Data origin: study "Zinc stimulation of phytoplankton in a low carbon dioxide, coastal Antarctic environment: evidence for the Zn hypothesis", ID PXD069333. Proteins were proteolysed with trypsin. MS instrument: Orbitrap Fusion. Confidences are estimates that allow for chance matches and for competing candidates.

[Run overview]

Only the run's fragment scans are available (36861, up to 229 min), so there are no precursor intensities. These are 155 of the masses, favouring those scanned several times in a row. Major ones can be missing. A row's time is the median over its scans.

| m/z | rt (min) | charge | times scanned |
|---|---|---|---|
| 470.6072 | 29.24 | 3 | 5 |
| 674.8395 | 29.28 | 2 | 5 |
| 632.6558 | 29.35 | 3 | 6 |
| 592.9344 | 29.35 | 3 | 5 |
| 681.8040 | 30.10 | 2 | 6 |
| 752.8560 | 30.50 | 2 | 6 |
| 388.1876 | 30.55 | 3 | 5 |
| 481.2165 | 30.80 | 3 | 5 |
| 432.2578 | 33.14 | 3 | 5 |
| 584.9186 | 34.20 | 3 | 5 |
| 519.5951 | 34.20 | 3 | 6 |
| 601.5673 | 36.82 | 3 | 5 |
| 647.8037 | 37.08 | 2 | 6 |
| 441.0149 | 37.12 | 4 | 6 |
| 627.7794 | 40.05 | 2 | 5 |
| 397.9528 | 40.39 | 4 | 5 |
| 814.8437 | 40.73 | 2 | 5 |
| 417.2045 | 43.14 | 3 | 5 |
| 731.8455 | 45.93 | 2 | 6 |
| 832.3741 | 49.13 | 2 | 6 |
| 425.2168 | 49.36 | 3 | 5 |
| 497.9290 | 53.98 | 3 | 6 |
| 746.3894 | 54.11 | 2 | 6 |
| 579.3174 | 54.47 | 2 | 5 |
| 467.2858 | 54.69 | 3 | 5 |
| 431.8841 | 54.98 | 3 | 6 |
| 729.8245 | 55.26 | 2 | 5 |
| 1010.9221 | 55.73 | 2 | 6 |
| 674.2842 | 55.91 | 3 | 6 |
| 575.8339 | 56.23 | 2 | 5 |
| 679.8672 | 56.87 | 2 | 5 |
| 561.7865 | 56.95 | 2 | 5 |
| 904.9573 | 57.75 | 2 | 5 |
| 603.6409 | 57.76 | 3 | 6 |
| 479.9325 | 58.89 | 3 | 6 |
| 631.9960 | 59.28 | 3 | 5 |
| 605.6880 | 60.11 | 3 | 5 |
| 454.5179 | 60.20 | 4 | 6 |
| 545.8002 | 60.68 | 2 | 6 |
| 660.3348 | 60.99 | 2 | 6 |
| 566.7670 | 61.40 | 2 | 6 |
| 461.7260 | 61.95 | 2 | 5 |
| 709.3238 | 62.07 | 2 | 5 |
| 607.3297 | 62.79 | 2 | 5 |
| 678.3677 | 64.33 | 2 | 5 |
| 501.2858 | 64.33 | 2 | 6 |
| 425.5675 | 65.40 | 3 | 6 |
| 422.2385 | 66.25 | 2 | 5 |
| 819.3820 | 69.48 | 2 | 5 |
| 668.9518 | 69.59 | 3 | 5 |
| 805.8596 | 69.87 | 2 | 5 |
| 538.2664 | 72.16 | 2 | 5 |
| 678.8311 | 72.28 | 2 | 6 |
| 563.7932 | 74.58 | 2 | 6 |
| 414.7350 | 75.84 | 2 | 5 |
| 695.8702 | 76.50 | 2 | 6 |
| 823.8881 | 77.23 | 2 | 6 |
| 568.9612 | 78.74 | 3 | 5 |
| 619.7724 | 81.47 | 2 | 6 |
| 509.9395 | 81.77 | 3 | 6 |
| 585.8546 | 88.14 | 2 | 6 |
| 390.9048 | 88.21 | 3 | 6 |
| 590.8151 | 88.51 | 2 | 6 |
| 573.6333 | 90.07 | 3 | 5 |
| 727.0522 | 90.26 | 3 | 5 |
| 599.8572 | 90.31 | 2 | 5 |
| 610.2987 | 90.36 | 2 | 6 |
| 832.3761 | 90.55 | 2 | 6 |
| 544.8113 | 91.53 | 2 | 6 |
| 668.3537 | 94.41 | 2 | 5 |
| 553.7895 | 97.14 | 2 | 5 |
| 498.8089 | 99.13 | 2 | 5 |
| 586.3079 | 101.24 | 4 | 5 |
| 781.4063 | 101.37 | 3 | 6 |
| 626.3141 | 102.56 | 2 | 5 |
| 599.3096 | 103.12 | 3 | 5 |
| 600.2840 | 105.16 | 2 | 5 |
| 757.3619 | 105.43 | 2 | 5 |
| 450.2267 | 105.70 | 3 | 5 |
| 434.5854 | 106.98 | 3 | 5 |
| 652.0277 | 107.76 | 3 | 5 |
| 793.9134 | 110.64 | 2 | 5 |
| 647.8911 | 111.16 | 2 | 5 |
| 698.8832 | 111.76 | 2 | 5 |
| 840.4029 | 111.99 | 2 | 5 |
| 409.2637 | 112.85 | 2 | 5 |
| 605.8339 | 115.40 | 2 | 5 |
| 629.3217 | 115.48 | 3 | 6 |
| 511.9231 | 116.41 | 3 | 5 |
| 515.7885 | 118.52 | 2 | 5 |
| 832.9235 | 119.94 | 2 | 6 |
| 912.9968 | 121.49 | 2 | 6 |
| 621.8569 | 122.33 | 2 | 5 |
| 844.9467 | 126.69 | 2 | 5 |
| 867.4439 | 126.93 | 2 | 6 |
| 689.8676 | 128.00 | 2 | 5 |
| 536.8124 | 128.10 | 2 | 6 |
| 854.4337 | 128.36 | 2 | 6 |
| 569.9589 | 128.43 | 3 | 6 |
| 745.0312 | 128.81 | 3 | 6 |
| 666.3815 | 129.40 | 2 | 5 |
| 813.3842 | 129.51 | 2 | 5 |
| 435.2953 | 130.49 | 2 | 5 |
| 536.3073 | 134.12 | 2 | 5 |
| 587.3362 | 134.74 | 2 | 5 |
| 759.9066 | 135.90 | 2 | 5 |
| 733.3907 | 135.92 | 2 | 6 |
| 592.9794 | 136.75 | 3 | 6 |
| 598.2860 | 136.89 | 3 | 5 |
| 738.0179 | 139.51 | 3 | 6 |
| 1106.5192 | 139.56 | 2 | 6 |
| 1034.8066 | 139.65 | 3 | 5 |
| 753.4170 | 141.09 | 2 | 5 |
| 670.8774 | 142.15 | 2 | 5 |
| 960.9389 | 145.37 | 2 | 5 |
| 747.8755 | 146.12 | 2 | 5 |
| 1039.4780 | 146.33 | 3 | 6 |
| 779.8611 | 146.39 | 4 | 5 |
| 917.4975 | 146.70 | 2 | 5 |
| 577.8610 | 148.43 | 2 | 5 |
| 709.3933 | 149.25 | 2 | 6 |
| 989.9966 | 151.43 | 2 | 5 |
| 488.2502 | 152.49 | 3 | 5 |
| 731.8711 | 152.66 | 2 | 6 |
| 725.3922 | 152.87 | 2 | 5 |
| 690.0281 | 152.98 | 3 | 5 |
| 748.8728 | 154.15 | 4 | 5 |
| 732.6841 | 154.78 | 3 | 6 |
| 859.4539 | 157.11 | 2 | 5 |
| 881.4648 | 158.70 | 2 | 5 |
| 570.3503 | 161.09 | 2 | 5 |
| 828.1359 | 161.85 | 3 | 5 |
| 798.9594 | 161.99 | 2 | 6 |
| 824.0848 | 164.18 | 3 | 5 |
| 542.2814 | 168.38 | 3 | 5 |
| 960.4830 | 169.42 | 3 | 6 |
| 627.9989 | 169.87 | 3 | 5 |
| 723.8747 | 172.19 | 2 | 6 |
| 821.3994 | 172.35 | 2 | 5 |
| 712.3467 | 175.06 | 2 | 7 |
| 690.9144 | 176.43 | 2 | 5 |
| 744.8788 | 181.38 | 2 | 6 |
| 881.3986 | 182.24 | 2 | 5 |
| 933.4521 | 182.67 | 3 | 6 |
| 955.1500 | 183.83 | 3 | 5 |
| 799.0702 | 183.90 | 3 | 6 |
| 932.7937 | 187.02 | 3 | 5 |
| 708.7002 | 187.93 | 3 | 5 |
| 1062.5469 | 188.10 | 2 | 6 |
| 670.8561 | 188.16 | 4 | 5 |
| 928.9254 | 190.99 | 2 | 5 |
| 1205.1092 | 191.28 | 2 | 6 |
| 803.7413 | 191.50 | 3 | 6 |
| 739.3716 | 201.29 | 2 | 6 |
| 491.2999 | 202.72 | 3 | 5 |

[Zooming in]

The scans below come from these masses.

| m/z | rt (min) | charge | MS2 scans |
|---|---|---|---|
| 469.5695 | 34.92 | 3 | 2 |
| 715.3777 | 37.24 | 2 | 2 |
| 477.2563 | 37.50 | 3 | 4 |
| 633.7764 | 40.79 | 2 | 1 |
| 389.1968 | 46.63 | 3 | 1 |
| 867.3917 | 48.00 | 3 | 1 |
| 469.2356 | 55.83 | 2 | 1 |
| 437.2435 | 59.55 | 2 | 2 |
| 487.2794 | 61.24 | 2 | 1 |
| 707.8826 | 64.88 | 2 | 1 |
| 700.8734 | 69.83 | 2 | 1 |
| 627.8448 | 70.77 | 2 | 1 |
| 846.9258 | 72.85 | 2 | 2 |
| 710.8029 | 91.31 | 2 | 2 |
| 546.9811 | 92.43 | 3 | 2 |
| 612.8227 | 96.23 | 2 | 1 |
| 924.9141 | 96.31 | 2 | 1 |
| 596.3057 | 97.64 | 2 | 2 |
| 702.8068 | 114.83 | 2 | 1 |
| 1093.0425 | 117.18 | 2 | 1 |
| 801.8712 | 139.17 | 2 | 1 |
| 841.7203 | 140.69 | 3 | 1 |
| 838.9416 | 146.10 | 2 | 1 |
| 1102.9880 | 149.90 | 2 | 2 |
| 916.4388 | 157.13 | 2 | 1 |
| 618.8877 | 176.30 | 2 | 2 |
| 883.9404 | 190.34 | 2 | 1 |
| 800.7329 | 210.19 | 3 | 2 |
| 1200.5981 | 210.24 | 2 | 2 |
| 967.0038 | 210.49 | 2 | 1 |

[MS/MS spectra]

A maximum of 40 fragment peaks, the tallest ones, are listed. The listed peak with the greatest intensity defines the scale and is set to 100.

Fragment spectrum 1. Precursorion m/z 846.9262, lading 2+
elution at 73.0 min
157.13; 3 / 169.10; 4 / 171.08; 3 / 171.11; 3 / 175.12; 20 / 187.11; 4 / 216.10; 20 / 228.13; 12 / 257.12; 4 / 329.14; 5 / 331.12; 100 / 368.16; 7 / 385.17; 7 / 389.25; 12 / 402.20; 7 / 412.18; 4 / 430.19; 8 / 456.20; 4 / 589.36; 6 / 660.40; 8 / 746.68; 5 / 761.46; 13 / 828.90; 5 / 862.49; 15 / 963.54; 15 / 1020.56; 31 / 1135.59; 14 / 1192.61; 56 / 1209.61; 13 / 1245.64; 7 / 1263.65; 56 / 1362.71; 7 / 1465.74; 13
Best match: TNDVAGDGTTTATVLTR
Probability: 0.99
Explained peaks:
157.13; 3 unknown / 169.10; 4 unknown / 171.08; 3 unknown / 171.11; 3 internal VA / 175.12; 20 y1 / 187.11; 4 unknown / 216.10; 20 b2 / 228.13; 12 internal VAG / 257.12; 4 unknown / 329.14; 5 internal NDV / 331.12; 100 b3 / 368.16; 7 unknown / 385.17; 7 unknown / 389.25; 12 y3 / 402.20; 7 a4 / 412.18; 4 b4-H2O / 430.19; 8 b4 / 456.20; 4 unknown / 589.36; 6 y5 / 660.40; 8 y6 / 746.68; 5 unknown / 761.46; 13 y7 / 828.90; 5 unknown / 862.49; 15 y8 / 963.54; 15 y9 / 1020.56; 31 y10 / 1135.59; 14 y11 / 1192.61; 56 y12 / 1209.61; 13 unknown / 1245.64; 7 y13-H2O / 1263.65; 56 y13 / 1362.71; 7 y14 / 1465.74; 13 unknown

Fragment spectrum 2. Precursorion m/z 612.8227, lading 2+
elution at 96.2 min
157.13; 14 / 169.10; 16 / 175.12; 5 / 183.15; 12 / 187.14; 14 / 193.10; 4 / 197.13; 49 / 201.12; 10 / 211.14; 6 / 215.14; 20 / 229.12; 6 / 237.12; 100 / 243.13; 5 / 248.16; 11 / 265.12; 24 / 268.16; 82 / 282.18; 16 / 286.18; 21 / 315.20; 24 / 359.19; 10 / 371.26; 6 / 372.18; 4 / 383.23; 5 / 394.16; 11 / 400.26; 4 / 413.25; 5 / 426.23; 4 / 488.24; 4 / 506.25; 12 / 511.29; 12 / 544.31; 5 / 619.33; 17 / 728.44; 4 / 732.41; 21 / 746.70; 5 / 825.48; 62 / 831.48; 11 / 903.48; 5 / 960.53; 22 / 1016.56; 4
Best match: TYEVLIEETK
Probability: 0.99
Explained peaks:
157.13; 14 unknown / 169.10; 16 unknown / 175.12; 5 unknown / 183.15; 12 unknown / 187.14; 14 unknown / 193.10; 4 unknown / 197.13; 49 unknown / 201.12; 10 unknown / 211.14; 6 unknown / 215.14; 20 unknown / 229.12; 6 unknown / 237.12; 100 a2 / 243.13; 5 unknown / 248.16; 11 y2 / 265.12; 24 b2 / 268.16; 82 unknown / 282.18; 16 unknown / 286.18; 21 unknown / 315.20; 24 unknown / 359.19; 10 y3-H2O / 371.26; 6 unknown / 372.18; 4 internal IEE / 383.23; 5 unknown / 394.16; 11 b3 / 400.26; 4 unknown / 413.25; 5 unknown / 426.23; 4 unknown / 488.24; 4 y4-H2O / 506.25; 12 y4 / 511.29; 12 unknown / 544.31; 5 unknown / 619.33; 17 y5 / 728.44; 4 unknown / 732.41; 21 y6 / 746.70; 5 unknown / 825.48; 62 unknown / 831.48; 11 y7 / 903.48; 5 unknown / 960.53; 22 y8 / 1016.56; 4 unknown

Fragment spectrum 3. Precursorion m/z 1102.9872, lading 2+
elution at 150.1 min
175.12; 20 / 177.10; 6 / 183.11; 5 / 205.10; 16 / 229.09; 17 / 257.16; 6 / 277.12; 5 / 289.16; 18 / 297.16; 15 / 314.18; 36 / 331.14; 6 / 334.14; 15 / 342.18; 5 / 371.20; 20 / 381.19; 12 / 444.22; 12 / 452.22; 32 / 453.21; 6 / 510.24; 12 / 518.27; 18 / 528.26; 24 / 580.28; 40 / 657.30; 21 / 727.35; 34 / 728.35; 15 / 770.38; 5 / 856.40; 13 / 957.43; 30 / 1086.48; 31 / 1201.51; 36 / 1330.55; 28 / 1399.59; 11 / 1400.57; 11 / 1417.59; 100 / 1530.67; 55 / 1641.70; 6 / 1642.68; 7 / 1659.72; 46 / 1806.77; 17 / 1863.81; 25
Best match: GGGGLGFELSEDETEFQYNR
Probability: 0.99
Explained peaks:
175.12; 20 y1 / 177.10; 6 internal GF-CO / 183.11; 5 unknown / 205.10; 16 internal GF / 229.09; 17 b4 / 257.16; 6 unknown / 277.12; 5 internal FE / 289.16; 18 y2 / 297.16; 15 unknown / 314.18; 36 a5 / 331.14; 6 unknown / 334.14; 15 internal GFE / 342.18; 5 b5 / 371.20; 20 unknown / 381.19; 12 b6-H2O / 444.22; 12 unknown / 452.22; 32 y3 / 453.21; 6 unknown / 510.24; 12 unknown / 518.27; 18 unknown / 528.26; 24 b7-H2O / 580.28; 40 y4 / 657.30; 21 b8-H2O / 727.35; 34 y5 / 728.35; 15 unknown / 770.38; 5 b9-H2O / 856.40; 13 y6 / 957.43; 30 y7 / 1086.48; 31 y8 / 1201.51; 36 y9 / 1330.55; 28 y10 / 1399.59; 11 y11-H2O / 1400.57; 11 y11-NH3 / 1417.59; 100 y11 / 1530.67; 55 y12 / 1641.70; 6 y13-H2O / 1642.68; 7 y13-NH3 / 1659.72; 46 y13 / 1806.77; 17 y14 / 1863.81; 25 y15

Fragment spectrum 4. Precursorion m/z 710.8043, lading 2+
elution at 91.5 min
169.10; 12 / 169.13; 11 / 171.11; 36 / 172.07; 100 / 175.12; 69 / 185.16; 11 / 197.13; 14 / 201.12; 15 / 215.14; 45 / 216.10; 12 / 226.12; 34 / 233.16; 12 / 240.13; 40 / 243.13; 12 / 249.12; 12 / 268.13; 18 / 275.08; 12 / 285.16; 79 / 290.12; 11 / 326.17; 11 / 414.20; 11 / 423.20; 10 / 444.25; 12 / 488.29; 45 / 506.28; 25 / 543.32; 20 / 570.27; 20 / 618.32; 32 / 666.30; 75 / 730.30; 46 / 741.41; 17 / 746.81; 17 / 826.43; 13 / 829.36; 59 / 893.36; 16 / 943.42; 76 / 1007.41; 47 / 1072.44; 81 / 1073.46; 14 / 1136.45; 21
Best match: NGLENYC(cam)FTM(ox)R
Probability: 0.99
Explained peaks:
169.10; 12 unknown / 169.13; 11 unknown / 171.11; 36 unknown / 172.07; 100 b2 / 175.12; 69 y1 / 185.16; 11 unknown / 197.13; 14 unknown / 201.12; 15 unknown / 215.14; 45 unknown / 216.10; 12 unknown / 226.12; 34 unknown / 233.16; 12 unknown / 240.13; 40 unknown / 243.13; 12 unknown / 249.12; 12 unknown / 268.13; 18 b3-NH3 / 275.08; 12 unknown / 285.16; 79 b3 / 290.12; 11 unknown / 326.17; 11 unknown / 414.20; 11 b4 / 423.20; 10 y3 / 444.25; 12 unknown / 488.29; 45 unknown / 506.28; 25 y4-CH4SO / 543.32; 20 unknown / 570.27; 20 y4 / 618.32; 32 unknown / 666.30; 75 y5-CH4SO / 730.30; 46 y5 / 741.41; 17 unknown / 746.81; 17 unknown / 826.43; 13 unknown / 829.36; 59 y6-CH4SO / 893.36; 16 y6 / 943.42; 76 unknown / 1007.41; 47 y7 / 1072.44; 81 unknown / 1073.46; 14 unknown / 1136.45; 21 y8

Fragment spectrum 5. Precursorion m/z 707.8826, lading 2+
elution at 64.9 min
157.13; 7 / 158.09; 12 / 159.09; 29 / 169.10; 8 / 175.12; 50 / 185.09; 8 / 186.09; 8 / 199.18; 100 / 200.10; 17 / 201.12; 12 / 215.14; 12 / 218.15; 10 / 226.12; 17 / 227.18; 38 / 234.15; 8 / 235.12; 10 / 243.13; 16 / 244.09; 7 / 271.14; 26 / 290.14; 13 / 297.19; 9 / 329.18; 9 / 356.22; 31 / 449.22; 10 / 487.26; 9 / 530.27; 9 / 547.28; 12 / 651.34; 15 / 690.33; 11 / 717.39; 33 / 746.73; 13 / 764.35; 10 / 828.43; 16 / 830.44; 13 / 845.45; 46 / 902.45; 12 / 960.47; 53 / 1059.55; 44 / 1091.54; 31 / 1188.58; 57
Best match: no reliable match

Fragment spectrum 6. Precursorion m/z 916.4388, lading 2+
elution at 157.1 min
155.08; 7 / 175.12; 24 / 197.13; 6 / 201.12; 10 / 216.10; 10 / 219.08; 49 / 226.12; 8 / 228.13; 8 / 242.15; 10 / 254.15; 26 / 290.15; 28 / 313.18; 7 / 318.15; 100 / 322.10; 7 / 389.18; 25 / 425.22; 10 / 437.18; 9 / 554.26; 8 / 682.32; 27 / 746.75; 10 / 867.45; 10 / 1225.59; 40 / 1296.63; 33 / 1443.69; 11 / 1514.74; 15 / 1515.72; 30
Best match: M(ox)AVAFAGNSTAIQEMFK
Probability: 0.99
Explained peaks:
155.08; 7 b2-CH4SO / 175.12; 24 unknown / 197.13; 6 unknown / 201.12; 10 unknown / 216.10; 10 unknown / 219.08; 49 b2 / 226.12; 8 unknown / 228.13; 8 unknown / 242.15; 10 internal IQ / 254.15; 26 b3-CH4SO / 290.15; 28 a3 / 313.18; 7 internal AIQ / 318.15; 100 b3 / 322.10; 7 unknown / 389.18; 25 b4 / 425.22; 10 y3 / 437.18; 9 unknown / 554.26; 8 y4 / 682.32; 27 y5 / 746.75; 10 unknown / 867.45; 10 unknown / 1225.59; 40 y11 / 1296.63; 33 y12 / 1443.69; 11 y13 / 1514.74; 15 y14 / 1515.72; 30 unknown

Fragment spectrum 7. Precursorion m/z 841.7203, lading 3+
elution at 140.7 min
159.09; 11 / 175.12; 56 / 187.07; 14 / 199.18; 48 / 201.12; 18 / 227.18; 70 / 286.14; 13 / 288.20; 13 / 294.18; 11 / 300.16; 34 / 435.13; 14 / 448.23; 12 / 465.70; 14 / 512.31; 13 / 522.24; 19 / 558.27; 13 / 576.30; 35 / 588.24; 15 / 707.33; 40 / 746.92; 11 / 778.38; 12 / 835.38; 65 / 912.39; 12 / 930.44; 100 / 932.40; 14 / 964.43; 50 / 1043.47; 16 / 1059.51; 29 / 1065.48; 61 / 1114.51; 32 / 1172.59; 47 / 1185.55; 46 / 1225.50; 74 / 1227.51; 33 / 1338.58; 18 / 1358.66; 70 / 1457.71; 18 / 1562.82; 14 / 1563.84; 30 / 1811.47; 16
Best match: ETHGYVGADIAALC(cam)TEGAMQC(cam)IR
Probability: 0.99
Explained peaks:
159.09; 11 unknown / 175.12; 56 y1 / 187.07; 14 internal AD / 199.18; 48 unknown / 201.12; 18 unknown / 227.18; 70 unknown / 286.14; 13 unknown / 288.20; 13 y2 / 294.18; 11 unknown / 300.16; 34 internal ADI / 435.13; 14 unknown / 448.23; 12 y3 / 465.70; 14 b9++ / 512.31; 13 unknown / 522.24; 19 b10++ / 558.27; 13 unknown / 576.30; 35 y4 / 588.24; 15 b5 / 707.33; 40 y5 / 746.92; 11 unknown / 778.38; 12 y6 / 835.38; 65 y7 / 912.39; 12 b9-H2O / 930.44; 100 unknown / 932.40; 14 unknown / 964.43; 50 y8 / 1043.47; 16 b10 / 1059.51; 29 unknown / 1065.48; 61 y9 / 1114.51; 32 b11 / 1172.59; 47 unknown / 1185.55; 46 b12 / 1225.50; 74 y10 / 1227.51; 33 unknown / 1338.58; 18 y11 / 1358.66; 70 unknown / 1457.71; 18 unknown / 1562.82; 14 unknown / 1563.84; 30 unknown / 1811.47; 16 unknown

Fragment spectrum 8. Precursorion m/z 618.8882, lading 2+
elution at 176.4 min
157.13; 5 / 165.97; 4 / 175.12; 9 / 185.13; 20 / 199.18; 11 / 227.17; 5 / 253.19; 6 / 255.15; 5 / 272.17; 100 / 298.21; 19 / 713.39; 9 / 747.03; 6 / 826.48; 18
Best match: LALILNVIDPR
Probability: 0.99
Explained peaks:
157.13; 5 a2 / 165.97; 4 unknown / 175.12; 9 y1 / 185.13; 20 b2 / 199.18; 11 internal LI-CO / 227.17; 5 internal LI / 253.19; 6 unknown / 255.15; 5 y2-NH3 / 272.17; 100 y2 / 298.21; 19 b3 / 713.39; 9 y6 / 747.03; 6 unknown / 826.48; 18 y7

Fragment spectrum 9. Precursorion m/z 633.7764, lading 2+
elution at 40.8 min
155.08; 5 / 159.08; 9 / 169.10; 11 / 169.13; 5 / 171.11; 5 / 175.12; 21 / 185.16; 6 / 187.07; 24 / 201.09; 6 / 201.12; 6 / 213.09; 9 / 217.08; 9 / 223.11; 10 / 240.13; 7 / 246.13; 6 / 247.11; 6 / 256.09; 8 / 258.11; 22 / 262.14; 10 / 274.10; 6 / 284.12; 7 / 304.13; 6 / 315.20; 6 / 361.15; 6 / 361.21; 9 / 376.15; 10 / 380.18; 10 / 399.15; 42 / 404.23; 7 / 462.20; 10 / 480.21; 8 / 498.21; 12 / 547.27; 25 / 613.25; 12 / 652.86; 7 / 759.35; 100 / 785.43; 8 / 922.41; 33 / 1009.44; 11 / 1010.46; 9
Best match: AGESYPDADVDK
Probability: 0.99
Explained peaks:
155.08; 5 unknown / 159.08; 9 internal GE-CO / 169.10; 11 unknown / 169.13; 5 unknown / 171.11; 5 unknown / 175.12; 21 unknown / 185.16; 6 unknown / 187.07; 24 internal GE / 201.09; 6 unknown / 201.12; 6 unknown / 213.09; 9 internal PD / 217.08; 9 internal ES / 223.11; 10 unknown / 240.13; 7 unknown / 246.13; 6 unknown / 247.11; 6 unknown / 256.09; 8 internal GES-H2O / 258.11; 22 b3 / 262.14; 10 y2 / 274.10; 6 internal GES / 284.12; 7 internal PDA / 304.13; 6 unknown / 315.20; 6 unknown / 361.15; 6 unknown / 361.21; 9 y3 / 376.15; 10 internal YPD / 380.18; 10 y7++ / 399.15; 42 internal PDAD / 404.23; 7 unknown / 462.20; 10 unknown / 480.21; 8 unknown / 498.21; 12 unknown / 547.27; 25 y5 / 613.25; 12 internal PDADVD / 652.86; 7 unknown / 759.35; 100 y7 / 785.43; 8 unknown / 922.41; 33 y8 / 1009.44; 11 y9 / 1010.46; 9 unknown

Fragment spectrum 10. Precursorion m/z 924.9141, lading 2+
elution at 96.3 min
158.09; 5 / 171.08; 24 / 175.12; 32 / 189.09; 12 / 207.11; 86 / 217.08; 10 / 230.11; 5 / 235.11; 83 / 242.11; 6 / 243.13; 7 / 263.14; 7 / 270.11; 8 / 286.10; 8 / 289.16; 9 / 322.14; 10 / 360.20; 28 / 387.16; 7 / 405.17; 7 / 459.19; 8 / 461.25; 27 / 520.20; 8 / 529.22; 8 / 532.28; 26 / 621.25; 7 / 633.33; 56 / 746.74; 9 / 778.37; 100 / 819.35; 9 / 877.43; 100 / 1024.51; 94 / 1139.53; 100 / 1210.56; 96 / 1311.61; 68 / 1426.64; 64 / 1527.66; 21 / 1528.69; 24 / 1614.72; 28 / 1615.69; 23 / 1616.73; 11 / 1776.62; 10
Best match: YASTDTADFVETATSNR
Probability: 0.99
Explained peaks:
158.09; 5 y1-NH3 / 171.08; 24 internal ST-H2O / 175.12; 32 y1 / 189.09; 12 internal ST / 207.11; 86 a2 / 217.08; 10 internal TD / 230.11; 5 unknown / 235.11; 83 b2 / 242.11; 6 unknown / 243.13; 7 unknown / 263.14; 7 unknown / 270.11; 8 unknown / 286.10; 8 unknown / 289.16; 9 y2 / 322.14; 10 b3 / 360.20; 28 unknown / 387.16; 7 unknown / 405.17; 7 b4-H2O / 459.19; 8 unknown / 461.25; 27 unknown / 520.20; 8 b5-H2O / 529.22; 8 unknown / 532.28; 26 unknown / 621.25; 7 b6-H2O / 633.33; 56 unknown / 746.74; 9 unknown / 778.37; 100 y7 / 819.35; 9 unknown / 877.43; 100 y8 / 1024.51; 94 y9 / 1139.53; 100 y10 / 1210.56; 96 y11 / 1311.61; 68 y12 / 1426.64; 64 y13 / 1527.66; 21 unknown / 1528.69; 24 unknown / 1614.72; 28 y15 / 1615.69; 23 unknown / 1616.73; 11 unknown / 1776.62; 10 unknown

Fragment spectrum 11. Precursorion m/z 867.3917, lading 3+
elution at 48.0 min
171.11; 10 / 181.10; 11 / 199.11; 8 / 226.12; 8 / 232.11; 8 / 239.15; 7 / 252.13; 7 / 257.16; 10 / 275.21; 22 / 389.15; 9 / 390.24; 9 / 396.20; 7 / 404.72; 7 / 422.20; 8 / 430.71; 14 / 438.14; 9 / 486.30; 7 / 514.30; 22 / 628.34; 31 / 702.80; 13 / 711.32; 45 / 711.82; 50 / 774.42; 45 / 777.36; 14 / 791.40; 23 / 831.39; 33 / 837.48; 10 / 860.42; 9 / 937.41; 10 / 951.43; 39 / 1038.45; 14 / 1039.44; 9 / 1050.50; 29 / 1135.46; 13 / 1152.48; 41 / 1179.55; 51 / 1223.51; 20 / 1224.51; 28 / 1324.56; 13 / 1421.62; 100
Best match: no peptide assigned

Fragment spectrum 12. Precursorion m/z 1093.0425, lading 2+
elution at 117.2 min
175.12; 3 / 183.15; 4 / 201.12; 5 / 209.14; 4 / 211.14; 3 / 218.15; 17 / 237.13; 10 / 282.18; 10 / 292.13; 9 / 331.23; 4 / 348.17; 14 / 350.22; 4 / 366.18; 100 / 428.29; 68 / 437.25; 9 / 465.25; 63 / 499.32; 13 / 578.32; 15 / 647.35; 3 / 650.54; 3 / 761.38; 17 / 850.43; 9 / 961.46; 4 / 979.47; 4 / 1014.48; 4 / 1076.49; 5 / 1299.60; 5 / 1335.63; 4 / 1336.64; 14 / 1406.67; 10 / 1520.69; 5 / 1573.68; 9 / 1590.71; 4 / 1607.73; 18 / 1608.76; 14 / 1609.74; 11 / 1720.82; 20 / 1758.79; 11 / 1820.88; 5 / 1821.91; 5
Best match: DIHVLSNASC(cam)TTNC(cam)LAPLAK
Probability: 0.99
Explained peaks:
175.12; 3 unknown / 183.15; 4 internal PL-CO / 201.12; 5 a2 / 209.14; 4 internal HV-CO / 211.14; 3 internal PL / 218.15; 17 y2 / 237.13; 10 internal HV / 282.18; 10 internal LAP / 292.13; 9 unknown / 331.23; 4 y3 / 348.17; 14 b3-H2O / 350.22; 4 internal IHV / 366.18; 100 b3 / 428.29; 68 y4 / 437.25; 9 a4 / 465.25; 63 b4 / 499.32; 13 y5 / 578.32; 15 b5 / 647.35; 3 b6-H2O / 650.54; 3 unknown / 761.38; 17 b7-H2O / 850.43; 9 b8 / 961.46; 4 unknown / 979.47; 4 unknown / 1014.48; 4 unknown / 1076.49; 5 unknown / 1299.60; 5 b12 / 1335.63; 4 y12 / 1336.64; 14 unknown / 1406.67; 10 y13 / 1520.69; 5 y14 / 1573.68; 9 b14 / 1590.71; 4 y15-NH3 / 1607.73; 18 y15 / 1608.76; 14 unknown / 1609.74; 11 unknown / 1720.82; 20 y16 / 1758.79; 11 unknown / 1820.88; 5 unknown / 1821.91; 5 unknown

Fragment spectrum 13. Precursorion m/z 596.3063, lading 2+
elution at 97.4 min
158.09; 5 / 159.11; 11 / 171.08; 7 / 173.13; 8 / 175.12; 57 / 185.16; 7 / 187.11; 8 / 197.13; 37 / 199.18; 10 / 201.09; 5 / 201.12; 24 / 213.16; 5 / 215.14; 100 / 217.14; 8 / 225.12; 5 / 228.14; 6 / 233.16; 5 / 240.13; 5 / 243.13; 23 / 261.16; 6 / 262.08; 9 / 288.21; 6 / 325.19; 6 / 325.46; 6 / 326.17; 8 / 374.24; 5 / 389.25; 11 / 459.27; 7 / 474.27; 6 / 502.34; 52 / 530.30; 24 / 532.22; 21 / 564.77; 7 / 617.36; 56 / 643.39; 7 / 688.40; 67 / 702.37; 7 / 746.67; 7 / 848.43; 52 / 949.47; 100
Best match: EITC(cam)ADLTLR
Probability: 0.99
Explained peaks:
158.09; 5 y1-NH3 / 159.11; 11 unknown / 171.08; 7 unknown / 173.13; 8 unknown / 175.12; 57 y1 / 185.16; 7 unknown / 187.11; 8 unknown / 197.13; 37 unknown / 199.18; 10 unknown / 201.09; 5 unknown / 201.12; 24 unknown / 213.16; 5 unknown / 215.14; 100 a2 / 217.14; 8 unknown / 225.12; 5 b2-H2O / 228.14; 6 unknown / 233.16; 5 unknown / 240.13; 5 unknown / 243.13; 23 b2 / 261.16; 6 unknown / 262.08; 9 internal TC(cam) / 288.21; 6 y2 / 325.19; 6 unknown / 325.46; 6 unknown / 326.17; 8 b3-H2O / 374.24; 5 unknown / 389.25; 11 y3 / 459.27; 7 unknown / 474.27; 6 unknown / 502.34; 52 y4 / 530.30; 24 unknown / 532.22; 21 unknown / 564.77; 7 unknown / 617.36; 56 y5 / 643.39; 7 unknown / 688.40; 67 y6 / 702.37; 7 unknown / 746.67; 7 unknown / 848.43; 52 y7 / 949.47; 100 y8

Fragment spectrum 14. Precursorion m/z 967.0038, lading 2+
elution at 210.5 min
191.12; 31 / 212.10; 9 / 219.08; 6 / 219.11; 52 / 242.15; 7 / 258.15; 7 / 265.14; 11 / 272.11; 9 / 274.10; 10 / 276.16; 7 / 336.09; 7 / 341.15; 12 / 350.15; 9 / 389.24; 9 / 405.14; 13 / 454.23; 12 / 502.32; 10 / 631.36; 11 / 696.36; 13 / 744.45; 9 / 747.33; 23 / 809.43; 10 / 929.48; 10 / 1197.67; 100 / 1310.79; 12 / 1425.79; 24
Best match: AFMSADLPNELIELLEK
Probability: 0.80
Lower-ranked matches: AFM(ox)AADLPNELIELLEK (confidence 0.15)
Explained peaks (first sequence):
191.12; 31 a2 / 212.10; 9 internal PN / 219.08; 6 internal MS / 219.11; 52 b2 / 242.15; 7 unknown / 258.15; 7 y2-H2O / 265.14; 11 unknown / 272.11; 9 unknown / 274.10; 10 internal SAD / 276.16; 7 y2 / 336.09; 7 unknown / 341.15; 12 internal PNE / 350.15; 9 b3 / 389.24; 9 y3 / 405.14; 13 internal MSAD / 454.23; 12 internal LPNE / 502.32; 10 y4 / 631.36; 11 y5 / 696.36; 13 internal PNELIE / 744.45; 9 y6 / 747.33; 23 unknown / 809.43; 10 unknown / 929.48; 10 unknown / 1197.67; 100 y10 / 1310.79; 12 unknown / 1425.79; 24 y12

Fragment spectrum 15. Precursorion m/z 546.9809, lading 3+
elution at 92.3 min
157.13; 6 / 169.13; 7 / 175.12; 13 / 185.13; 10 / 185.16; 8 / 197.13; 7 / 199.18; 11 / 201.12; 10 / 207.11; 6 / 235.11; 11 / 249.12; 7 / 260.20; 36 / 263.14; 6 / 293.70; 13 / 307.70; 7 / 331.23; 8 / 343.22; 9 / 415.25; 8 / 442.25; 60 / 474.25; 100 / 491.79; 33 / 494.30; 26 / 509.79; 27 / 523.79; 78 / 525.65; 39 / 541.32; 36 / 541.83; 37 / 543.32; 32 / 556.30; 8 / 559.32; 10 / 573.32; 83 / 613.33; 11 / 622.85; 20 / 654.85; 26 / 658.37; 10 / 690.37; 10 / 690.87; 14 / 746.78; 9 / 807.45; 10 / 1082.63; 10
Best match: RKTVTVM(ox)DVVYALK
Probability: 0.99
Explained peaks:
157.13; 6 internal AL-CO / 169.13; 7 unknown / 175.12; 13 unknown / 185.13; 10 internal AL / 185.16; 8 unknown / 197.13; 7 unknown / 199.18; 11 unknown / 201.12; 10 internal TV / 207.11; 6 internal YA-CO / 235.11; 11 internal YA / 249.12; 7 unknown / 260.20; 36 y2 / 263.14; 6 internal VY / 293.70; 13 unknown / 307.70; 7 unknown / 331.23; 8 y3 / 343.22; 9 b6++ / 415.25; 8 unknown / 442.25; 60 unknown / 474.25; 100 b8++ / 491.79; 33 unknown / 494.30; 26 y4 / 509.79; 27 unknown / 523.79; 78 b9++ / 525.65; 39 precursor-CH4SO+++ / 541.32; 36 unknown / 541.83; 37 unknown / 543.32; 32 unknown / 556.30; 8 unknown / 559.32; 10 unknown / 573.32; 83 b10++ / 613.33; 11 unknown / 622.85; 20 unknown / 654.85; 26 b11++ / 658.37; 10 unknown / 690.37; 10 b12++ / 690.87; 14 b12++ iso1 / 746.78; 9 unknown / 807.45; 10 unknown / 1082.63; 10 unknown

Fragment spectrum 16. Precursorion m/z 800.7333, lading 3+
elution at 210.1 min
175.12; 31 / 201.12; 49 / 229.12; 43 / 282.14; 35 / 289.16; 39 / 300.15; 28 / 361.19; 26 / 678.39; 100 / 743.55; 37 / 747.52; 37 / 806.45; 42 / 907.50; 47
Best match: EVAAFAQFGSDLDAATQYLLNR
Probability: 0.90
Explained peaks:
175.12; 31 y1 / 201.12; 49 a2 / 229.12; 43 b2 / 282.14; 35 b3-H2O / 289.16; 39 y2 / 300.15; 28 b3 / 361.19; 26 internal AAFA / 678.39; 100 y5 / 743.55; 37 unknown / 747.52; 37 unknown / 806.45; 42 y6 / 907.50; 47 y7

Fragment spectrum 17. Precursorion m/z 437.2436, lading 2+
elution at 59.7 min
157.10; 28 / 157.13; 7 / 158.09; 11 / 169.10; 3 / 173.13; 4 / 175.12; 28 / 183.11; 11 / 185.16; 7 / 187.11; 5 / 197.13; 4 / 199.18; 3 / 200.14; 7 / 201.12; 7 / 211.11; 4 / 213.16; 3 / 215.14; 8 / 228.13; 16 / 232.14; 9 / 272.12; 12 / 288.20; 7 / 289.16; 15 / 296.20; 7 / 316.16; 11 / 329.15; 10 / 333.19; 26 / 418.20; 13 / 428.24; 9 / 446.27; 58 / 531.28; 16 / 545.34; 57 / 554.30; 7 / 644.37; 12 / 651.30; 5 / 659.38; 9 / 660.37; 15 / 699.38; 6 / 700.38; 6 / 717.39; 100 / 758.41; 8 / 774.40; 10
Best match: GVGDVLTGR
Probability: 0.75
Explained peaks:
157.10; 28 b2 / 157.13; 7 unknown / 158.09; 11 y1-NH3 / 169.10; 3 unknown / 173.13; 4 unknown / 175.12; 28 y1 / 183.11; 11 unknown / 185.16; 7 internal VL-CO / 187.11; 5 unknown / 197.13; 4 internal LT-H2O / 199.18; 3 unknown / 200.14; 7 unknown / 201.12; 7 unknown / 211.11; 4 unknown / 213.16; 3 internal VL / 215.14; 8 internal LT / 228.13; 16 unknown / 232.14; 9 y2 / 272.12; 12 internal VGD / 288.20; 7 unknown / 289.16; 15 unknown / 296.20; 7 unknown / 316.16; 11 y3-NH3 / 329.15; 10 b4 / 333.19; 26 y3 / 418.20; 13 unknown / 428.24; 9 precursor-H2O++ / 446.27; 58 y4 / 531.28; 16 unknown / 545.34; 57 y5 / 554.30; 7 unknown / 644.37; 12 unknown / 651.30; 5 unknown / 659.38; 9 unknown / 660.37; 15 y6 / 699.38; 6 unknown / 700.38; 6 unknown / 717.39; 100 y7 / 758.41; 8 unknown / 774.40; 10 unknown

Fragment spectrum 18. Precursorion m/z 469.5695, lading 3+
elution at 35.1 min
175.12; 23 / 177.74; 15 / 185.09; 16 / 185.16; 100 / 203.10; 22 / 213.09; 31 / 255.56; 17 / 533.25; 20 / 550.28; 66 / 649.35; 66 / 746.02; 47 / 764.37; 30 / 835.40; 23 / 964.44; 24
Best match: VLETEADVSC(cam)KR
Probability: 0.99
Explained peaks:
175.12; 23 y1 / 177.74; 15 unknown / 185.09; 16 unknown / 185.16; 100 a2 / 203.10; 22 unknown / 213.09; 31 unknown / 255.56; 17 unknown / 533.25; 20 y9++ / 550.28; 66 y4 / 649.35; 66 y5 / 746.02; 47 unknown / 764.37; 30 y6 / 835.40; 23 y7 / 964.44; 24 y8

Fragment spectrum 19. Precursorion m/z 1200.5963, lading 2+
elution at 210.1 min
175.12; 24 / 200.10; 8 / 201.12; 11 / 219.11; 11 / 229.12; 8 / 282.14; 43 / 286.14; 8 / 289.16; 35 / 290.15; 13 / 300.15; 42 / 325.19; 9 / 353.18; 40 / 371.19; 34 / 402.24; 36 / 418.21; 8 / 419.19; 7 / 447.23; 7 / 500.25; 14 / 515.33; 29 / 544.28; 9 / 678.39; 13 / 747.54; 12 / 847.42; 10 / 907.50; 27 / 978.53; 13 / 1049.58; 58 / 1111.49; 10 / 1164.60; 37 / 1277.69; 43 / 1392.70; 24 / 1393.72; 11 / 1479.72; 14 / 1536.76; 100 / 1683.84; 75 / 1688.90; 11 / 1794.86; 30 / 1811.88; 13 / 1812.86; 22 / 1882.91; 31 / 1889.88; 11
Same neutral mass as scan 16, at another charge and at about the same time. Recurring here: that scan's b2, b3, y1, y2, y5 and y7.
Best match: EVAAFAQFGSDLDAATQYLLNR
Probability: 0.99
Explained peaks:
175.12; 24 y1 / 200.10; 8 internal AQ / 201.12; 11 a2 / 219.11; 11 internal AF / 229.12; 8 b2 / 282.14; 43 b3-H2O / 286.14; 8 unknown / 289.16; 35 y2 / 290.15; 13 internal AAF / 300.15; 42 b3 / 325.19; 9 unknown / 353.18; 40 b4-H2O / 371.19; 34 b4 / 402.24; 36 y3 / 418.21; 8 internal AFAQ / 419.19; 7 unknown / 447.23; 7 unknown / 500.25; 14 b5-H2O / 515.33; 29 y4 / 544.28; 9 unknown / 678.39; 13 y5 / 747.54; 12 unknown / 847.42; 10 unknown / 907.50; 27 y7 / 978.53; 13 y8 / 1049.58; 58 y9 / 1111.49; 10 unknown / 1164.60; 37 y10 / 1277.69; 43 y11 / 1392.70; 24 y12 / 1393.72; 11 unknown / 1479.72; 14 y13 / 1536.76; 100 y14 / 1683.84; 75 y15 / 1688.90; 11 unknown / 1794.86; 30 y16-NH3 / 1811.88; 13 y16 / 1812.86; 22 unknown / 1882.91; 31 y17 / 1889.88; 11 unknown

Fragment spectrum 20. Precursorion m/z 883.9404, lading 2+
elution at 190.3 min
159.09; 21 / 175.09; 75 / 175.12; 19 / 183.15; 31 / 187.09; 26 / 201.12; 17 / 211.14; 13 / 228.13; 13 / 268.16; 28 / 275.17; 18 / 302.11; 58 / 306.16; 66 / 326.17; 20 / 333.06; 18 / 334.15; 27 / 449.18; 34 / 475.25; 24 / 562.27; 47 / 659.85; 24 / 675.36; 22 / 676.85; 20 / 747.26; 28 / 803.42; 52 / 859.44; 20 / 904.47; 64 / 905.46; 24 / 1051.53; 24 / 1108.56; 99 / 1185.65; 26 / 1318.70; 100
Best match: FWDPLGFTGALSAEQK
Probability: 0.99
Explained peaks:
159.09; 21 immonium W / 175.09; 75 unknown / 175.12; 19 unknown / 183.15; 31 internal PL-CO / 187.09; 26 unknown / 201.12; 17 internal LS / 211.14; 13 internal PL / 228.13; 13 unknown / 268.16; 28 internal PLG / 275.17; 18 y2 / 302.11; 58 internal WD / 306.16; 66 a2 / 326.17; 20 internal DPL / 333.06; 18 unknown / 334.15; 27 b2 / 449.18; 34 b3 / 475.25; 24 y4 / 562.27; 47 y5 / 659.85; 24 y13++ / 675.36; 22 y6 / 676.85; 20 unknown / 747.26; 28 unknown / 803.42; 52 y8 / 859.44; 20 unknown / 904.47; 64 y9 / 905.46; 24 unknown / 1051.53; 24 y10 / 1108.56; 99 y11 / 1185.65; 26 unknown / 1318.70; 100 y13

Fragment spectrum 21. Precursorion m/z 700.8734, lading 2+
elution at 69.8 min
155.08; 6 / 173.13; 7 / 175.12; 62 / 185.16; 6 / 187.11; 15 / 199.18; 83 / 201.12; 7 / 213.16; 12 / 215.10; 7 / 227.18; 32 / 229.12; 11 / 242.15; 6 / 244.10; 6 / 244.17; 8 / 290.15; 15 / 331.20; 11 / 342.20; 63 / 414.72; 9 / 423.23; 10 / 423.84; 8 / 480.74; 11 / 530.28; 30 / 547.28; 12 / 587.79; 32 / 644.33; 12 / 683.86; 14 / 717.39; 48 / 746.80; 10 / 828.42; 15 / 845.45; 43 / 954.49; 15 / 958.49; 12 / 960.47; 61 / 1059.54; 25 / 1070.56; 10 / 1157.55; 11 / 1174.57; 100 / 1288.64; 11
Best match: IIDVDQGLKEDR
Probability: 0.99
Explained peaks:
155.08; 6 unknown / 173.13; 7 unknown / 175.12; 62 y1 / 185.16; 6 unknown / 187.11; 15 internal DV-CO / 199.18; 83 a2 / 201.12; 7 internal ID-CO / 213.16; 12 unknown / 215.10; 7 internal DV / 227.18; 32 b2 / 229.12; 11 internal ID / 242.15; 6 unknown / 244.10; 6 unknown / 244.17; 8 unknown / 290.15; 15 y2 / 331.20; 11 unknown / 342.20; 63 b3 / 414.72; 9 y7-NH3++ / 423.23; 10 y7++ / 423.84; 8 unknown / 480.74; 11 y8++ / 530.28; 30 y9++ / 547.28; 12 y4 / 587.79; 32 y10++ / 644.33; 12 y11++ / 683.86; 14 unknown / 717.39; 48 y6 / 746.80; 10 unknown / 828.42; 15 y7-NH3 / 845.45; 43 y7 / 954.49; 15 unknown / 958.49; 12 unknown / 960.47; 61 y8 / 1059.54; 25 y9 / 1070.56; 10 unknown / 1157.55; 11 y10-NH3 / 1174.57; 100 y10 / 1288.64; 11 unknown

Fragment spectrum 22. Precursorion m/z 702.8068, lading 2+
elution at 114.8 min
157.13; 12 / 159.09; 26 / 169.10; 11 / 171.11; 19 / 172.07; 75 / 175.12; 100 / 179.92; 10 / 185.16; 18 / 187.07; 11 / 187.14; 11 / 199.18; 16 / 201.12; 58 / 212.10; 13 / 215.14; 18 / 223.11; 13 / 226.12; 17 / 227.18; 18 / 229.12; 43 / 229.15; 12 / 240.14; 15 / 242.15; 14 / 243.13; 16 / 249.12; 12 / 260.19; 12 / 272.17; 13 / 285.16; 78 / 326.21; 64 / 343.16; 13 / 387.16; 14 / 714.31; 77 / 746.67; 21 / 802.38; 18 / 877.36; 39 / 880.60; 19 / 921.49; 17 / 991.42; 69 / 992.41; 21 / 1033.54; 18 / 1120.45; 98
Against scan 4, the neutral mass is about 16.00 Da lighter. Shared peaks include scan 4's b2, b3 and y1. Shifted by that mass: that scan's y5 to 714.31, y6 to 877.36, y8 to 1120.45.
Best match: NGLENYC(cam)FTMR
Probability: 0.99
Explained peaks:
157.13; 12 unknown / 159.09; 26 unknown / 169.10; 11 unknown / 171.11; 19 internal GL / 172.07; 75 b2 / 175.12; 100 y1 / 179.92; 10 unknown / 185.16; 18 unknown / 187.07; 11 unknown / 187.14; 11 unknown / 199.18; 16 unknown / 201.12; 58 unknown / 212.10; 13 unknown / 215.14; 18 internal LE-CO / 223.11; 13 unknown / 226.12; 17 unknown / 227.18; 18 unknown / 229.12; 43 unknown / 229.15; 12 unknown / 240.14; 15 unknown / 242.15; 14 unknown / 243.13; 16 internal LE / 249.12; 12 internal FT / 260.19; 12 unknown / 272.17; 13 unknown / 285.16; 78 b3 / 326.21; 64 unknown / 343.16; 13 unknown / 387.16; 14 unknown / 714.31; 77 y5 / 746.67; 21 unknown / 802.38; 18 unknown / 877.36; 39 y6 / 880.60; 19 unknown / 921.49; 17 unknown / 991.42; 69 unknown / 992.41; 21 unknown / 1033.54; 18 unknown / 1120.45; 98 y8

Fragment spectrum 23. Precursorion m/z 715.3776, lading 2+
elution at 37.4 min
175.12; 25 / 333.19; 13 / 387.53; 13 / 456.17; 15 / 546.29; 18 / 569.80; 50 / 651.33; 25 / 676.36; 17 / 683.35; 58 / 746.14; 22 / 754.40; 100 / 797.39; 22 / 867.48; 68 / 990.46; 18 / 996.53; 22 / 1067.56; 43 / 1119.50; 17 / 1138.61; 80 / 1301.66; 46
Best match: KYAAEIAHNVSAR
Probability: 0.90
Explained peaks:
175.12; 25 y1 / 333.19; 13 y3 / 387.53; 13 unknown / 456.17; 15 unknown / 546.29; 18 y5 / 569.80; 50 y11++ / 651.33; 25 y12++ / 676.36; 17 b6 / 683.35; 58 y6 / 746.14; 22 unknown / 754.40; 100 y7 / 797.39; 22 unknown / 867.48; 68 y8 / 990.46; 18 unknown / 996.53; 22 y9 / 1067.56; 43 y10 / 1119.50; 17 unknown / 1138.61; 80 y11 / 1301.66; 46 y12

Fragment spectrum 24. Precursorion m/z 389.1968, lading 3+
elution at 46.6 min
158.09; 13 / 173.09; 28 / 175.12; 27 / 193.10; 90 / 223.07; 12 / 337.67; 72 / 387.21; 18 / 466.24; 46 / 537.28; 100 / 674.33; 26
Best match: VGTSFHQAYR
Probability: 0.85
Explained peaks:
158.09; 13 y1-NH3 / 173.09; 28 unknown / 175.12; 27 y1 / 193.10; 90 unknown / 223.07; 12 unknown / 337.67; 72 y5++ / 387.21; 18 unknown / 466.24; 46 unknown / 537.28; 100 y4 / 674.33; 26 y5

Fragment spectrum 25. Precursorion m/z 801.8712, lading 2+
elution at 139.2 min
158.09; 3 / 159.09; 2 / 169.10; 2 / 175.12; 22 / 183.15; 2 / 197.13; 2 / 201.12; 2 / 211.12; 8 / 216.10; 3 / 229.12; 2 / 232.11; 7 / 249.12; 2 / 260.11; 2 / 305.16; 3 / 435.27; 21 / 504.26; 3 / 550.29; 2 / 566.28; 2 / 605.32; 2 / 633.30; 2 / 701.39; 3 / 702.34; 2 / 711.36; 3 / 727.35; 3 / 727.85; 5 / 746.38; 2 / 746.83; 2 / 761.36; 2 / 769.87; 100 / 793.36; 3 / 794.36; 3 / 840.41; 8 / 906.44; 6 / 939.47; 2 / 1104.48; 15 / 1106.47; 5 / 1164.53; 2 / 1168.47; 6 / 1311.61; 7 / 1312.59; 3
Best match: ARFEELC(cam)M(ox)DLFR
Probability: 0.99
Explained peaks:
158.09; 3 y1-NH3 / 159.09; 2 unknown / 169.10; 2 unknown / 175.12; 22 y1 / 183.15; 2 unknown / 197.13; 2 unknown / 201.12; 2 unknown / 211.12; 8 b2-NH3 / 216.10; 3 unknown / 229.12; 2 unknown / 232.11; 7 unknown / 249.12; 2 unknown / 260.11; 2 unknown / 305.16; 3 y2-NH3 / 435.27; 21 y3 / 504.26; 3 b4 / 550.29; 2 unknown / 566.28; 2 unknown / 605.32; 2 unknown / 633.30; 2 b5 / 701.39; 3 unknown / 702.34; 2 unknown / 711.36; 3 unknown / 727.35; 3 unknown / 727.85; 5 unknown / 746.38; 2 b6 / 746.83; 2 unknown / 761.36; 2 unknown / 769.87; 100 precursor-CH4SO++ / 793.36; 3 precursor-NH3++ / 794.36; 3 unknown / 840.41; 8 unknown / 906.44; 6 y7-CH4SO / 939.47; 2 unknown / 1104.48; 15 b9-CH4SO / 1106.47; 5 unknown / 1164.53; 2 y9-CH4SO / 1168.47; 6 b9 / 1311.61; 7 unknown / 1312.59; 3 unknown

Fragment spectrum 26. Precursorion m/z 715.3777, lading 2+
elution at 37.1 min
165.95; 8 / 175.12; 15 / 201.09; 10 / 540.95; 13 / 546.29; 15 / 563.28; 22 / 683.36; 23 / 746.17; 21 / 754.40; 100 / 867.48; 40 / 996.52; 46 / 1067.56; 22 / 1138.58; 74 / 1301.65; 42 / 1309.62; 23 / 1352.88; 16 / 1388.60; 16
The same precursor as scan 23 and at about the same time. The peaks in common include scan 23's y1, y5, y6, y7, y8, y9, y10 and y12.
Best match: KYAAEIAHNVSAR
Probability: 0.90
Explained peaks:
165.95; 8 unknown / 175.12; 15 y1 / 201.09; 10 internal AE / 540.95; 13 unknown / 546.29; 15 y5 / 563.28; 22 b5 / 683.36; 23 y6 / 746.17; 21 unknown / 754.40; 100 y7 / 867.48; 40 y8 / 996.52; 46 y9 / 1067.56; 22 y10 / 1138.58; 74 unknown / 1301.65; 42 y12 / 1309.62; 23 unknown / 1352.88; 16 unknown / 1388.60; 16 unknown

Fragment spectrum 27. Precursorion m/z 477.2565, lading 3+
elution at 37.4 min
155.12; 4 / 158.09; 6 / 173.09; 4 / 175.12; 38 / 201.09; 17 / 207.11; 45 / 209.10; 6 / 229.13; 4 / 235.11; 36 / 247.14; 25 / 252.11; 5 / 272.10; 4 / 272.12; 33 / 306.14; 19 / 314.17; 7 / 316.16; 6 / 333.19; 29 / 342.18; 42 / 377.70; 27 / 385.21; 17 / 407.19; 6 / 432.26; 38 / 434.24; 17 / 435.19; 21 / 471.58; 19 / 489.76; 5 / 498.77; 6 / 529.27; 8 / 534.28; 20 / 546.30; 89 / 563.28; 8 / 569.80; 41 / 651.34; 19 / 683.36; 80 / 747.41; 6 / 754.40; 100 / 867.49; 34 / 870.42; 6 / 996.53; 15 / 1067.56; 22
Same neutral mass as scan 26, in a different charge state and at about the same time. The peaks in common include scan 26's b5, y1, y5, y6, y7, y8, y9 and y10.
Best match: KYAAEIAHNVSAR
Probability: 0.99
Explained peaks:
155.12; 4 unknown / 158.09; 6 y1-NH3 / 173.09; 4 internal AE-CO / 175.12; 38 y1 / 201.09; 17 internal AE / 207.11; 45 internal YA-CO / 209.10; 6 internal AH / 229.13; 4 y2-NH3 / 235.11; 36 internal YA / 247.14; 25 unknown / 252.11; 5 internal HN / 272.10; 4 unknown / 272.12; 33 internal AAE / 306.14; 19 internal YAA / 314.17; 7 internal AEI / 316.16; 6 y3-NH3 / 333.19; 29 y3 / 342.18; 42 y6++ / 377.70; 27 y7++ / 385.21; 17 internal AAEI / 407.19; 6 unknown / 432.26; 38 y4 / 434.24; 17 b4 / 435.19; 21 internal YAAE / 471.58; 19 precursor-NH3+++ / 489.76; 5 y9-H2O++ / 498.77; 6 y9++ / 529.27; 8 y5-NH3 / 534.28; 20 y10++ / 546.30; 89 y5 / 563.28; 8 b5 / 569.80; 41 y11++ / 651.34; 19 y12++ / 683.36; 80 y6 / 747.41; 6 b7 / 754.40; 100 y7 / 867.49; 34 y8 / 870.42; 6 unknown / 996.53; 15 y9 / 1067.56; 22 y10

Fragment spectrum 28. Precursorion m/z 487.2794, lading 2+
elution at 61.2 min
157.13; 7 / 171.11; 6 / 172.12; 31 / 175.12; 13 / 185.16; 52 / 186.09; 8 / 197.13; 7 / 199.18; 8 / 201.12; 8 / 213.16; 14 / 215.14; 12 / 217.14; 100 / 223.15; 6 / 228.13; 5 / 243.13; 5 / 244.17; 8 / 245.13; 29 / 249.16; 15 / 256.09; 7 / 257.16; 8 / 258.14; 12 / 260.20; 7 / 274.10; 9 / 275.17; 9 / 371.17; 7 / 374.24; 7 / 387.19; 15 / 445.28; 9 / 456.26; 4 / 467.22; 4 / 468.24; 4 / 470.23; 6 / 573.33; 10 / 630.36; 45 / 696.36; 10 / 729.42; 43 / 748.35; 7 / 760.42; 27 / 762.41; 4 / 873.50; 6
Best match: MLVGGAGQIK
Probability: 0.99
Explained peaks:
157.13; 7 unknown / 171.11; 6 unknown / 172.12; 31 unknown / 175.12; 13 unknown / 185.16; 52 internal LV-CO / 186.09; 8 internal GQ / 197.13; 7 unknown / 199.18; 8 unknown / 201.12; 8 unknown / 213.16; 14 internal LV / 215.14; 12 unknown / 217.14; 100 a2 / 223.15; 6 unknown / 228.13; 5 unknown / 243.13; 5 unknown / 244.17; 8 unknown / 245.13; 29 b2 / 249.16; 15 unknown / 256.09; 7 unknown / 257.16; 8 unknown / 258.14; 12 unknown / 260.20; 7 y2 / 274.10; 9 unknown / 275.17; 9 unknown / 371.17; 7 unknown / 374.24; 7 unknown / 387.19; 15 unknown / 445.28; 9 y4 / 456.26; 4 unknown / 467.22; 4 unknown / 468.24; 4 unknown / 470.23; 6 unknown / 573.33; 10 y6 / 630.36; 45 y7 / 696.36; 10 unknown / 729.42; 43 y8 / 748.35; 7 unknown / 760.42; 27 unknown / 762.41; 4 unknown / 873.50; 6 unknown

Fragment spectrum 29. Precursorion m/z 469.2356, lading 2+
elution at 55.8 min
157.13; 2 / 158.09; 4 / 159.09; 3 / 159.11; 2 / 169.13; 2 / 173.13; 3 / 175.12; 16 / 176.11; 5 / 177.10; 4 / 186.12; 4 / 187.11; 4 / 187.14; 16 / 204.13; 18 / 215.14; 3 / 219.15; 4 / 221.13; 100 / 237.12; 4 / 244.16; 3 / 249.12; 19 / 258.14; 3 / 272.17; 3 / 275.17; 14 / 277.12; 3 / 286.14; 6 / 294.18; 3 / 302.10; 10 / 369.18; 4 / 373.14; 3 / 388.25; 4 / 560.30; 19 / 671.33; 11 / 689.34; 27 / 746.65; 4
Best match: no confident match

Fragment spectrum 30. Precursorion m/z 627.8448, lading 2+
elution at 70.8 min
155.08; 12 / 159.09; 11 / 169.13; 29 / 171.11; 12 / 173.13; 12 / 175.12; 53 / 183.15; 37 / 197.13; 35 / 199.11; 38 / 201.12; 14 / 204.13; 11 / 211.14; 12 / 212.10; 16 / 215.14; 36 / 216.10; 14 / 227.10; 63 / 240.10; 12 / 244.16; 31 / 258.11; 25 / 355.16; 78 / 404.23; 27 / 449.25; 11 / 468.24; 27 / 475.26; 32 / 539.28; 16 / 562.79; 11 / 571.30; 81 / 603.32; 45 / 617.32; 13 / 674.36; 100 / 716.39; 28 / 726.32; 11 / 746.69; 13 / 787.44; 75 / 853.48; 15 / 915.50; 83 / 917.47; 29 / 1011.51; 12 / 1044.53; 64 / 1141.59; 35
Best match: IPEQLAQAAGTR
Probability: 0.99
Explained peaks:
155.08; 12 unknown / 159.09; 11 unknown / 169.13; 29 unknown / 171.11; 12 unknown / 173.13; 12 unknown / 175.12; 53 y1 / 183.15; 37 a2 / 197.13; 35 unknown / 199.11; 38 internal PE-CO / 201.12; 14 unknown / 204.13; 11 unknown / 211.14; 12 b2 / 212.10; 16 unknown / 215.14; 36 unknown / 216.10; 14 unknown / 227.10; 63 internal PE / 240.10; 12 internal EQ-H2O / 244.16; 31 unknown / 258.11; 25 internal EQ / 355.16; 78 internal PEQ / 404.23; 27 y4 / 449.25; 11 y9-H2O++ / 468.24; 27 b4 / 475.26; 32 y5 / 539.28; 16 internal PEQLA / 562.79; 11 y11-NH3++ / 571.30; 81 y11++ / 603.32; 45 y6 / 617.32; 13 unknown / 674.36; 100 y7 / 716.39; 28 unknown / 726.32; 11 unknown / 746.69; 13 unknown / 787.44; 75 y8 / 853.48; 15 unknown / 915.50; 83 y9 / 917.47; 29 unknown / 1011.51; 12 unknown / 1044.53; 64 y10 / 1141.59; 35 y11

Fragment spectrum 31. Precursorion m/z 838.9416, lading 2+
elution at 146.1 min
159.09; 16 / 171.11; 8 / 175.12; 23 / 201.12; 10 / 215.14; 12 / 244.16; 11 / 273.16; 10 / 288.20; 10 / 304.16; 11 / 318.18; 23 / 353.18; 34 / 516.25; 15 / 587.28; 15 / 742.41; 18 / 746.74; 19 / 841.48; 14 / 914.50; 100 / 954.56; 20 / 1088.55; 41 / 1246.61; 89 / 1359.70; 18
Best match: LGFLGTC(pam)PSNLGTGLR
Probability: 0.40
Explained peaks:
159.09; 16 unknown / 171.11; 8 b2 / 175.12; 23 y1 / 201.12; 10 unknown / 215.14; 12 unknown / 244.16; 11 unknown / 273.16; 10 unknown / 288.20; 10 y2 / 304.16; 11 unknown / 318.18; 23 b3 / 353.18; 34 unknown / 516.25; 15 unknown / 587.28; 15 unknown / 742.41; 18 unknown / 746.74; 19 unknown / 841.48; 14 unknown / 914.50; 100 y9 / 954.56; 20 unknown / 1088.55; 41 y10 / 1246.61; 89 y12 / 1359.70; 18 y13

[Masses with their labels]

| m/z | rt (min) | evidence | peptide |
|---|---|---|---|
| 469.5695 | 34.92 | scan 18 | VLETEADVSC(cam)KR |
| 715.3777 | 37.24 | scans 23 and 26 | KYAAEIAHNVSAR |
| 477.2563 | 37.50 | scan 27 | KYAAEIAHNVSAR |
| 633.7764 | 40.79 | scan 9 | AGESYPDADVDK |
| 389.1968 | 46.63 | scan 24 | VGTSFHQAYR |
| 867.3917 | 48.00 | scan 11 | unlabelled |
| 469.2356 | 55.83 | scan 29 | unlabelled |
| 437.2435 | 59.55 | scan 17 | GVGDVLTGR (uncertain) |
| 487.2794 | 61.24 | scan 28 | MLVGGAGQIK |
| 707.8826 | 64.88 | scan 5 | unlabelled |
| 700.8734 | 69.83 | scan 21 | IIDVDQGLKEDR |
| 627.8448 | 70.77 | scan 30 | IPEQLAQAAGTR |
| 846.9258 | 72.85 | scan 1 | TNDVAGDGTTTATVLTR |
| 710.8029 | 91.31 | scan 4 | NGLENYC(cam)FTM(ox)R |
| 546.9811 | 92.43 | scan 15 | RKTVTVM(ox)DVVYALK |
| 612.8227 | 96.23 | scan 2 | TYEVLIEETK |
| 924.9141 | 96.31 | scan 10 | YASTDTADFVETATSNR |
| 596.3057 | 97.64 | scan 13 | EITC(cam)ADLTLR |
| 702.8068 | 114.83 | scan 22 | NGLENYC(cam)FTMR |
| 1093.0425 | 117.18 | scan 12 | DIHVLSNASC(cam)TTNC(cam)LAPLAK |
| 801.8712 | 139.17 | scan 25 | ARFEELC(cam)M(ox)DLFR |
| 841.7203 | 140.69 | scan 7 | ETHGYVGADIAALC(cam)TEGAMQC(cam)IR |
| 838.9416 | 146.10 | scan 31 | LGFLGTC(pam)PSNLGTGLR (only a guess) |
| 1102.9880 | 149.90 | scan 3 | GGGGLGFELSEDETEFQYNR |
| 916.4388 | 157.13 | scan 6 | M(ox)AVAFAGNSTAIQEMFK |
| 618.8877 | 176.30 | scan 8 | LALILNVIDPR |
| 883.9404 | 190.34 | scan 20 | FWDPLGFTGALSAEQK |
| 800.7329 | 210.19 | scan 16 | EVAAFAQFGSDLDAATQYLLNR |
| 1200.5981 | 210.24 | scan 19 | EVAAFAQFGSDLDAATQYLLNR |
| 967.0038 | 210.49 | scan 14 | AFMSADLPNELIELLEK (uncertain) |